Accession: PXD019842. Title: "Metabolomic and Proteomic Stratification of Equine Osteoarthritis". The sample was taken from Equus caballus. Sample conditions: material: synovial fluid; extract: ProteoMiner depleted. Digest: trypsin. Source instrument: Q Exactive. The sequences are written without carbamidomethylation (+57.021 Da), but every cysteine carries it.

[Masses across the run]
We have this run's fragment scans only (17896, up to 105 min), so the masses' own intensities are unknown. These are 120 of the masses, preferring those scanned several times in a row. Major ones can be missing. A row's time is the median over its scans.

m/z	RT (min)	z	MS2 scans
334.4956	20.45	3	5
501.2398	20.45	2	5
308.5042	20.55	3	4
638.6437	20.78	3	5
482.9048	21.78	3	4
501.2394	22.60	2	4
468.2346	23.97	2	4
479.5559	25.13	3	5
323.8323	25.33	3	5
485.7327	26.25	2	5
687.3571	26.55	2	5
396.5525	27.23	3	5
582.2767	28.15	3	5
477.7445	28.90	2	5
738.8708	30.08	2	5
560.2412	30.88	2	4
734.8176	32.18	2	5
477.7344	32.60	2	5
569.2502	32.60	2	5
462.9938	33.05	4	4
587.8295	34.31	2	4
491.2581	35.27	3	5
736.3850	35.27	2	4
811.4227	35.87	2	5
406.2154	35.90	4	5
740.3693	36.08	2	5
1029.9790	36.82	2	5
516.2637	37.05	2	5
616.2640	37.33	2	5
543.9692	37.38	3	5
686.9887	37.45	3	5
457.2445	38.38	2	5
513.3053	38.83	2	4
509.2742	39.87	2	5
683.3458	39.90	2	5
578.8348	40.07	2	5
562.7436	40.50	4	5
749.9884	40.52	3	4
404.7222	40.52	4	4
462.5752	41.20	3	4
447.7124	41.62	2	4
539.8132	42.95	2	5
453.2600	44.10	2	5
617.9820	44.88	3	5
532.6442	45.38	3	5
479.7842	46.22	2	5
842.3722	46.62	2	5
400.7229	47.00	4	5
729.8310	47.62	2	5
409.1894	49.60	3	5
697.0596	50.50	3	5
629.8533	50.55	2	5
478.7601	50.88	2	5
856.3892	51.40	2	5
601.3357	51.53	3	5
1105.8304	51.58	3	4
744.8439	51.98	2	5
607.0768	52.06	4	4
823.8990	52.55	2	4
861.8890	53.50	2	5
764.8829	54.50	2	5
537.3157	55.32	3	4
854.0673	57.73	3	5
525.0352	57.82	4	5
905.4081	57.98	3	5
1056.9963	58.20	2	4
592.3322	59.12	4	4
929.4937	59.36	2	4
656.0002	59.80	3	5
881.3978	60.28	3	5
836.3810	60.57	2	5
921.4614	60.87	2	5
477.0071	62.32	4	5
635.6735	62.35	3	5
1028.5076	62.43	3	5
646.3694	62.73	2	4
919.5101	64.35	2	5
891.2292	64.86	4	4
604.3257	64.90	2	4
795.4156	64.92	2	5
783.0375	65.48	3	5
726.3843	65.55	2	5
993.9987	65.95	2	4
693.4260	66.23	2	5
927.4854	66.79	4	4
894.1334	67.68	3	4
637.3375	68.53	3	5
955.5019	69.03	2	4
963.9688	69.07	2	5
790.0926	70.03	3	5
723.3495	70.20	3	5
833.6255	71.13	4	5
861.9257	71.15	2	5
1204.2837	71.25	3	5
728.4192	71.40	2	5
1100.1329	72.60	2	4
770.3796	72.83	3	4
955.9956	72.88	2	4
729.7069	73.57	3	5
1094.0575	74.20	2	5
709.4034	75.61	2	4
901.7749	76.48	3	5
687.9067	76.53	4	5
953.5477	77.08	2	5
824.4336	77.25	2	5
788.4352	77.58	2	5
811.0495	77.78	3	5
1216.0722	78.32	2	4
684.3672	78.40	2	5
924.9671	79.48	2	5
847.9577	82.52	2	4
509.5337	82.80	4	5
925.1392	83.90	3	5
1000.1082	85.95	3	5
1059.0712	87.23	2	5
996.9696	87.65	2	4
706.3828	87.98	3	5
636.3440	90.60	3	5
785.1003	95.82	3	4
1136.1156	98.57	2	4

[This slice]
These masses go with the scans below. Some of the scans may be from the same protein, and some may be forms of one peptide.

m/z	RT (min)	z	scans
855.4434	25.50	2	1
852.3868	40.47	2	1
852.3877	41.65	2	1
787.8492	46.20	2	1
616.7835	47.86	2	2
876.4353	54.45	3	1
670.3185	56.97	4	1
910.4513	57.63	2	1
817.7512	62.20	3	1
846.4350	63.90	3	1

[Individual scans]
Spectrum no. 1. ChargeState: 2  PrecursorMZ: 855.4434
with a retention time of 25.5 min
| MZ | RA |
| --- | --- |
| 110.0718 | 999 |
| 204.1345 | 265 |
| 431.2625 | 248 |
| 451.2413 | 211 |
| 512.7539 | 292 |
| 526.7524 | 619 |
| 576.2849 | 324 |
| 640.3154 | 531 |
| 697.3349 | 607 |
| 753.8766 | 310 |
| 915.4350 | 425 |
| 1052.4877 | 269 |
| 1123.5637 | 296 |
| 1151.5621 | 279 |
Candidate: IVQRECEHVQNLGK
Probability correct: 90%
Labelled peaks: immonium H = 110.0718, b(8)^2 = 526.7524, b(11)^2 = 697.3349, b(10)^2 = 640.3154, b(7) = 915.4350, b(9)^2 = 576.2849, b(12)^2 = 753.8766, a(9) = 1123.5637, b(9) = 1151.5621, b(8) = 1052.4877, y(2) = 204.1345, y(4) = 431.2625

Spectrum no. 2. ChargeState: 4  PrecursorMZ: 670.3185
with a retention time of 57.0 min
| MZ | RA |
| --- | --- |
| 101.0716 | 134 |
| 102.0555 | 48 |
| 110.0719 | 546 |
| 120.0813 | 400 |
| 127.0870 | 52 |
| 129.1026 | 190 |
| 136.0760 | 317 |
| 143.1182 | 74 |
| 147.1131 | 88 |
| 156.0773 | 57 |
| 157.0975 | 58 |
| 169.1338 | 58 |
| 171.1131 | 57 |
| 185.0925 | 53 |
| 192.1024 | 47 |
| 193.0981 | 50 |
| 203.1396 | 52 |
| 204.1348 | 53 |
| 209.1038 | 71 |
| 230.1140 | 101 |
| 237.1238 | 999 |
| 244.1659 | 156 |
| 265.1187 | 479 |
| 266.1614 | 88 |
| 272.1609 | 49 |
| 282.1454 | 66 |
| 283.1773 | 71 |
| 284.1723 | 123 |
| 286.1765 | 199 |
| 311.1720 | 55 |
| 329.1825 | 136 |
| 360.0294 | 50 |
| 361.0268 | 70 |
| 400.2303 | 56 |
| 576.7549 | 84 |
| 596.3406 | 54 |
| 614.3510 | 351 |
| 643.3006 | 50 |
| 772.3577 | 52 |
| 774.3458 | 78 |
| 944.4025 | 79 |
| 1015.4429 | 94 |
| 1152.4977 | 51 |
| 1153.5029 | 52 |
Candidate: TYVPPSTSQGLFTFHADWCQAHK
Probability correct: 90%
Labelled peaks: a(2) = 237.1238, immonium H = 110.0719, b(2) = 265.1187, immonium F = 120.0813, immonium Y = 136.0760, y(1)-18 = 129.1026, immonium Q = 101.0716, y(2) = 284.1723, y(8) = 1015.4429, y(2)-18 = 266.1614, y(1) = 147.1131, y(9)^2 = 576.7549, y(7) = 944.4025, y(12)^2 = 774.3458, internal GL-28 = 143.1182, internal HA = 209.1038, internal PPS = 282.1454, internal PS-28 = 157.0975, internal GL = 171.1131, internal PS = 185.0925, y(20)^3 = 772.3577, y(9) isotope = 1153.5029, y(9) = 1152.4977, y(5) = 643.3006

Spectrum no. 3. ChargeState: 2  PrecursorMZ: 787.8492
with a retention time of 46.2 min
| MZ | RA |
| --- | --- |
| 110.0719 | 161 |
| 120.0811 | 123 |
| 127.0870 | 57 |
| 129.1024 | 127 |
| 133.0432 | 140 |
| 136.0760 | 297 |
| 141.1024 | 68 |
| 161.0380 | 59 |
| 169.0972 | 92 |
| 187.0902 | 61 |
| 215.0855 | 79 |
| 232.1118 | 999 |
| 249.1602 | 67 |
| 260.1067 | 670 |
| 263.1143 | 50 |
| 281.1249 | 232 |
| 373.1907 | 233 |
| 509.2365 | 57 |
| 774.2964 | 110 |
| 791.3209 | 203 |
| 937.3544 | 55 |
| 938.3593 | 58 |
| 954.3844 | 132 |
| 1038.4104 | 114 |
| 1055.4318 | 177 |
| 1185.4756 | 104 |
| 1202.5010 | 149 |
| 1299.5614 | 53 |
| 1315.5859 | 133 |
Candidate: CVLFTYGGCRGNGN
Probability correct: 90%
Labelled peaks: a(2) = 232.1118, b(2) = 260.1067, immonium Y = 136.0760, b(3) = 373.1907, y(8) = 791.3209, y(10) = 1055.4318, y(11) = 1202.5010, a(1) = 133.0432, y(12) = 1315.5859, y(9) = 954.3844, immonium F = 120.0811, y(10)-17 = 1038.4104, y(8)-17 = 774.2964, y(11)-17 = 1185.4756, y(9)-17 isotope = 938.3593, y(9)-17 = 937.3544

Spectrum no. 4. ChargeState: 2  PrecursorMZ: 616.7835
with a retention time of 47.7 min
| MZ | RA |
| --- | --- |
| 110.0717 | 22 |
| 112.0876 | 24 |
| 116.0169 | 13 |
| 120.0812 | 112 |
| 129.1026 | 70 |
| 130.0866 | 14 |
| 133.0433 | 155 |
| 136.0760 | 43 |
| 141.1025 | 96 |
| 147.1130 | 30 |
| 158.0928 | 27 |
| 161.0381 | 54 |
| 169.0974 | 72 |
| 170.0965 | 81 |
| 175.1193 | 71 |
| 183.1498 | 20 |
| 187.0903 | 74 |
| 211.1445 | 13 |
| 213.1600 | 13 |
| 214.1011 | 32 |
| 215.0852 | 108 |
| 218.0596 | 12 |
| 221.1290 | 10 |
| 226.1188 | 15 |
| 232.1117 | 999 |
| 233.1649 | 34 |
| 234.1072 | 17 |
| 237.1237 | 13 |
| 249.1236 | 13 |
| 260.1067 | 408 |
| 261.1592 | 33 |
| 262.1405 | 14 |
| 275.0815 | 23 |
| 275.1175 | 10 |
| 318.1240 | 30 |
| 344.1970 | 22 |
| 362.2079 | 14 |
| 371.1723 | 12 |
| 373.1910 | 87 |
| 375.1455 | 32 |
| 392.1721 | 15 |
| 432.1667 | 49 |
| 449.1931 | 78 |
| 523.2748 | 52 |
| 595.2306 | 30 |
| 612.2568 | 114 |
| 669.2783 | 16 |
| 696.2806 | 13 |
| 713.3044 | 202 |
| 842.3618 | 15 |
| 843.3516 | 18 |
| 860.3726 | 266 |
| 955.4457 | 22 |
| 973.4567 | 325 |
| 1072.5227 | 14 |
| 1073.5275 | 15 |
Against scan 3, this peptide measures about 342.13 Da lighter. Shared peaks include scan 3's b(2) and b(3). Shifted by that mass: that scan's y(8) to 449.1931 (y(4) here), y(9) to 612.2568 (y(5) here), y(10) to 713.3044 (y(6) here), y(11) to 860.3726 (y(7) here), y(12) to 973.4567 (y(8) here).
Candidate: CVLFTYGGCR
Probability correct: 99%
Labelled peaks: a(2) = 232.1117, b(2) = 260.1067, y(8) = 973.4567, y(7) = 860.3726, y(6) = 713.3044, a(1) = 133.0433, y(5) = 612.2568, immonium F = 120.0812, b(3) = 373.1910, y(4) = 449.1931, y(1) = 175.1193, y(4)-17 = 432.1667, immonium Y = 136.0760, internal LF-28 = 233.1649, internal LF = 261.1592, y(3)-17 = 375.1455, y(2)-17 = 318.1240, y(5)-17 = 595.2306, y(1)-17 = 158.0928, immonium R-17 = 112.0876, internal GGC = 275.0815, internal LFT-18 = 344.1970, y(8)-18 = 955.4457, y(7)-17 = 843.3516, y(7)-18 = 842.3618, y(3) = 392.1721, y(9) isotope = 1073.5275, internal LFT = 362.2079, y(9) = 1072.5227, internal FT = 249.1236, internal VL = 213.1600, y(6)-17 = 696.2806, internal GC = 218.0596, internal FT-28 = 221.1290

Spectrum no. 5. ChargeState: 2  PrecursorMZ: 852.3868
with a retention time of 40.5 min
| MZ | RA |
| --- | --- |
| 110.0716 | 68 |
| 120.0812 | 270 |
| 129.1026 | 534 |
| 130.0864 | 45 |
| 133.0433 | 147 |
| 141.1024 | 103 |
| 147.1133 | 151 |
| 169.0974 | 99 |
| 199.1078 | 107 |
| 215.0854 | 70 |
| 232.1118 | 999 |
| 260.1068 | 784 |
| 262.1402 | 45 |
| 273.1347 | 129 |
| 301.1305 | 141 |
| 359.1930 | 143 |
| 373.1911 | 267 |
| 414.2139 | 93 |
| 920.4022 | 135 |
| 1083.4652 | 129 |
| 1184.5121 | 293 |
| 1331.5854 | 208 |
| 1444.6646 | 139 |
Compared with scan 3, this peptide measures about 129.08 Da heavier. Shared peaks include scan 3's b(2) and b(3). Shifted by that mass: scan 3's y(8) to 920.4022 (y(9) here), y(9) to 1083.4652 (y(10) here), y(10) to 1184.5121 (y(11) here), y(11) to 1331.5854 (y(12) here), y(12) to 1444.6646 (y(13) here).
Candidate: CVLFTYGGCRGNGN(deam)K
Probability correct: 85%
Close rivals: CVLFTYGGCRGN(deam)GNK - 10%
Too few site-determining ions to place the modification firmly.
Labelled peaks under the best match: a(2) = 232.1118, b(2) = 260.1068, y(1)-18 = 129.1026, y(11) = 1184.5121, immonium F = 120.0812, b(3) = 373.1911, y(12) = 1331.5854, y(1) = 147.1133, a(1) = 133.0433, y(13) = 1444.6646, y(9) = 920.4022, y(10) = 1083.4652, y(2) = 262.1402, y(1)-17 = 130.0864

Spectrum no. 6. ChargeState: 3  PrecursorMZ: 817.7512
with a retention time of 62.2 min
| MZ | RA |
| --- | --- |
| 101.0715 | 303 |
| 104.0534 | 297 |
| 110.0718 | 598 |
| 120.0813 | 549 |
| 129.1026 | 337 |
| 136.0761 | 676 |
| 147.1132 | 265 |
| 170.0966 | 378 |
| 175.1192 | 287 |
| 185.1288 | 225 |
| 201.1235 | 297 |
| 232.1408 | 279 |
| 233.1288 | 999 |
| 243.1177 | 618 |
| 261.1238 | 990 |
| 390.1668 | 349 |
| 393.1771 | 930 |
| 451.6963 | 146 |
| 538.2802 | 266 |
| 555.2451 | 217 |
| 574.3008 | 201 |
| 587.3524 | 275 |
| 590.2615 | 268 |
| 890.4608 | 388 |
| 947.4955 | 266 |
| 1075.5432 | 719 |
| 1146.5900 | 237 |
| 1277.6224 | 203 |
Candidate: LAQYRSEVQAMVGQSTDELLGR
Probability correct: 90%
Labelled peaks: immonium Y = 136.0761, y(8) = 890.4608, immonium Q = 101.0715, immonium M = 104.0534, y(1) = 175.1192, y(2) = 232.1408, y(5) = 587.3524, b(9)^2 = 538.2802, b(8) = 947.4955, b(10) = 1146.5900, b(2) = 185.1288, b(11) = 1277.6224

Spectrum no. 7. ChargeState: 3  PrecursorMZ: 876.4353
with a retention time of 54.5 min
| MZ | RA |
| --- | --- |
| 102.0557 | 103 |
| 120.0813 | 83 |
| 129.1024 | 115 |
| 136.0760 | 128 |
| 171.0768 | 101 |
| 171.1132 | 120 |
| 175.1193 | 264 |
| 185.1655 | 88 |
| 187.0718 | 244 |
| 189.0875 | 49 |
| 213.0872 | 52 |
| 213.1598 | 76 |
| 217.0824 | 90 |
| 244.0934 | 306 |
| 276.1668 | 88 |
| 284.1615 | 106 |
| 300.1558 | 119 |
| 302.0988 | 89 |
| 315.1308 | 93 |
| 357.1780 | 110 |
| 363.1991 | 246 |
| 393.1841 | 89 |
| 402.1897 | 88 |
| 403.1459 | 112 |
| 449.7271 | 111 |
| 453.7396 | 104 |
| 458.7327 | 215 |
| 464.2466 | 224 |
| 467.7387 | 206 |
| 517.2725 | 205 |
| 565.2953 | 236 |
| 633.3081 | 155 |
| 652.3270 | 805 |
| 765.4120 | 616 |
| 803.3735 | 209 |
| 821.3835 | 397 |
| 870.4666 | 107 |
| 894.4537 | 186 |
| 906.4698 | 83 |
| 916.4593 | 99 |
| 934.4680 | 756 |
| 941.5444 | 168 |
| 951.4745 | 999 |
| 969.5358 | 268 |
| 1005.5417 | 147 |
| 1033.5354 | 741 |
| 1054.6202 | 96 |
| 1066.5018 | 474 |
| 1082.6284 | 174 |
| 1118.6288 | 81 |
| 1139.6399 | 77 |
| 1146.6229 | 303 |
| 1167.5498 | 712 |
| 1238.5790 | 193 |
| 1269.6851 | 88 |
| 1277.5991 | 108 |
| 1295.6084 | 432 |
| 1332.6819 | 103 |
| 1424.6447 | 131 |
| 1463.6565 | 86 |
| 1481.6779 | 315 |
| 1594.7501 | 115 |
Candidate: DRM(ox)TISTLVLGEGATDGEISTTSTR
Probability correct: 98%
Labelled peaks: y(9) = 951.4745, y(6) = 652.3270, b(8) = 934.4680, b(9) = 1033.5354, y(11) = 1167.5498, y(7) = 765.4120, y(10) = 1066.5018, y(13) = 1295.6084, b(7) = 821.3835, y(15) = 1481.6779, internal GEG = 244.0934, b(10) = 1146.6229, b(9)-64 = 969.5358, y(1) = 175.1193, y(3) = 363.1991, internal GE = 187.0718, y(5) = 565.2953, y(4) = 464.2466, b(8)-18^2 = 458.7327, b(7)-18 = 803.3735, b(8)^2 = 467.7387, b(9)^2 = 517.2725, y(12) = 1238.5790, y(8) = 894.4537, b(10)-64 = 1082.6284, b(5) = 633.3081, a(9) = 1005.5417, y(14) = 1424.6447, internal LG = 171.1132, internal LGE = 300.1558, y(16) = 1594.7501, internal TDGE = 403.1459, internal LGEG = 357.1780, y(13)-18 = 1277.5991, b(8)-64 = 870.4666, b(12) = 1332.6819, immonium E = 102.0557, internal ST-18 = 171.0768, b(8)-18 = 916.4593, internal GEGA = 315.1308, internal TD = 217.0824, internal DGE = 302.0988, y(2) = 276.1668, internal LV-28 = 185.1655, b(7)-18^2 = 402.1897, y(15)-18 = 1463.6565, a(8) = 906.4698, a(10) = 1118.6288, b(11)-64 = 1139.6399, internal LV = 213.1598, internal ST = 189.0875

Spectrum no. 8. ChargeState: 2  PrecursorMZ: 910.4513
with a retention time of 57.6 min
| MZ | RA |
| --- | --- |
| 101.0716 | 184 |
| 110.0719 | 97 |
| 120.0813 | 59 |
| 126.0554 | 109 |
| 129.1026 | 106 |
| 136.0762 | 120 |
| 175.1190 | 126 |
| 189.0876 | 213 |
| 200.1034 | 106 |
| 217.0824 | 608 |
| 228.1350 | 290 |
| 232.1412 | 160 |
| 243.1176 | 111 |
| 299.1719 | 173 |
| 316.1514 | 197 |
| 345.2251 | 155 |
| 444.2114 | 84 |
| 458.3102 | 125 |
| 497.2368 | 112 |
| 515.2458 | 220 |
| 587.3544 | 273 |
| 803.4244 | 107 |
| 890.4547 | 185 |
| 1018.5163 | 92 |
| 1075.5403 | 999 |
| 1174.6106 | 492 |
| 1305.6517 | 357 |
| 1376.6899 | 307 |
Compared with scan 6, the neutral mass is about 631.34 Da lighter. Shared peaks include that scan's y(1), y(2), y(5) and y(8). Moved by the same mass: that scan's b(8) to 316.1514 (b(3) here), b(10) to 515.2458 (b(5) here).
Candidate: SEVQAMVGQSTDELLGR
Probability correct: 99%
Labelled peaks: y(10) = 1075.5403, b(2) = 217.0824, y(11) = 1174.6106, y(12) = 1305.6517, y(13) = 1376.6899, internal VQ = 228.1350, y(5) = 587.3544, b(5) = 515.2458, a(2) = 189.0876, b(3) = 316.1514, y(8) = 890.4547, immonium Q = 101.0716, internal VQA = 299.1719, y(2) = 232.1412, y(3) = 345.2251, y(1) = 175.1190, y(4) = 458.3102, b(5)-18 = 497.2368, y(7) = 803.4244, internal QA = 200.1034, y(9) = 1018.5163, b(4) = 444.2114

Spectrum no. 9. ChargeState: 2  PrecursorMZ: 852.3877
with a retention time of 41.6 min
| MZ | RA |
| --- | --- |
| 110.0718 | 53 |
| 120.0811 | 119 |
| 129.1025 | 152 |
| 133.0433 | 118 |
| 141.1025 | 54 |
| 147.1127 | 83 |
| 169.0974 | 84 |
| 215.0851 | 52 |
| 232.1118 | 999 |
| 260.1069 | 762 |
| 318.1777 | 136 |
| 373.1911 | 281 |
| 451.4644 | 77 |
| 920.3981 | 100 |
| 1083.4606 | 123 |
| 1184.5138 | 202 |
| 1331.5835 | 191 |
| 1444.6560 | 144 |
Same precursor as scan 5. A modification may sit on another residue here, which would move the fragments between the two sites. The peaks in common include that scan's b(2), b(3), y(1), y(9), y(10), y(11), y(12) and y(13).
Candidate: CVLFTYGGCRGN(deam)GNK
Probability correct: 95%
Labelled peaks: a(2) = 232.1118, b(2) = 260.1069, b(3) = 373.1911, y(11) = 1184.5138, y(12) = 1331.5835, y(1)-18 = 129.1025, y(13) = 1444.6560, y(3) = 318.1777, y(10) = 1083.4606, immonium F = 120.0811, a(1) = 133.0433, y(9) = 920.3981, y(1) = 147.1127

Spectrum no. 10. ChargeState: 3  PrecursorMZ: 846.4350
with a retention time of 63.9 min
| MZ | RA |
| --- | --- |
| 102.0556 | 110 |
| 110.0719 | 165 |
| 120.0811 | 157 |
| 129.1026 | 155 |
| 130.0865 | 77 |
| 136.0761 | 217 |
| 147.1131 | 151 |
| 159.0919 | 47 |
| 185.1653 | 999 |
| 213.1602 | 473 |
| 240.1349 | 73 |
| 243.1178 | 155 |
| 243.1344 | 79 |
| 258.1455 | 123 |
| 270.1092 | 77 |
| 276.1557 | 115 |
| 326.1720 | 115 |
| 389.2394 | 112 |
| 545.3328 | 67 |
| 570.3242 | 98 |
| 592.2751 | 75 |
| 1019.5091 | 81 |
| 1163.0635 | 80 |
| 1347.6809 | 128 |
Candidate: VIASEPLDEHVFYVETYGVIEK
Probability correct: 90%
Labelled peaks: a(2) = 185.1653, b(2) = 213.1602, immonium Y = 136.0761, immonium H = 110.0719, immonium F = 120.0811, y(1)-18 = 129.1026, y(1) = 147.1131, y(11) = 1347.6809, y(2)-18 = 258.1455, internal PLD = 326.1720, y(2) = 276.1557, y(3) = 389.2394, immonium E = 102.0556, y(17)^2 = 1019.5091, y(20)^2 = 1163.0635, internal IE = 243.1344, y(1)-17 = 130.0865, internal PLDEH = 592.2751, y(5) = 545.3328

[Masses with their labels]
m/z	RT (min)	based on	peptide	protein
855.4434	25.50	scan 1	IVQRECEHVQNLGK	AFM
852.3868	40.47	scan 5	CVLFTYGGCRGNGN(deam)K (site uncertain)	AMBP
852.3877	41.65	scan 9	CVLFTYGGCRGN(deam)GNK	AMBP
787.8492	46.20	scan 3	CVLFTYGGCRGNGN	AMBP
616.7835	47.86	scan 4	CVLFTYGGCR	AMBP
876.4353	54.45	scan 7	DRM(ox)TISTLVLGEGATDGEISTTSTR	AMBP
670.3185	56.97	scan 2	TYVPPSTSQGLFTFHADWCQAHK	AFM
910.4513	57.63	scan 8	SEVQAMVGQSTDELLGR	APOE
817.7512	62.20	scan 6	LAQYRSEVQAMVGQSTDELLGR	APOE
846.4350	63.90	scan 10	VIASEPLDEHVFYVETYGVIEK	MATN3

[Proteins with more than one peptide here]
- Scans 1 and 2: 2 peptides of Afamin (AFM, F7B3I5). These scans cover residues 411-424 and 518-540 of its 604 residues.
- Scans 3, 4, 5, 7 and 9: 4 peptides of Protein AMBP (AMBP, A0A5F5PEG5). These scans cover residues 61-85 and 312-326 of its 352 residues.
- Scans 6 and 8: 2 peptides of Apolipoprotein E (APOE, F6VBP9). These scans cover residues 130-151 of its 303 residues.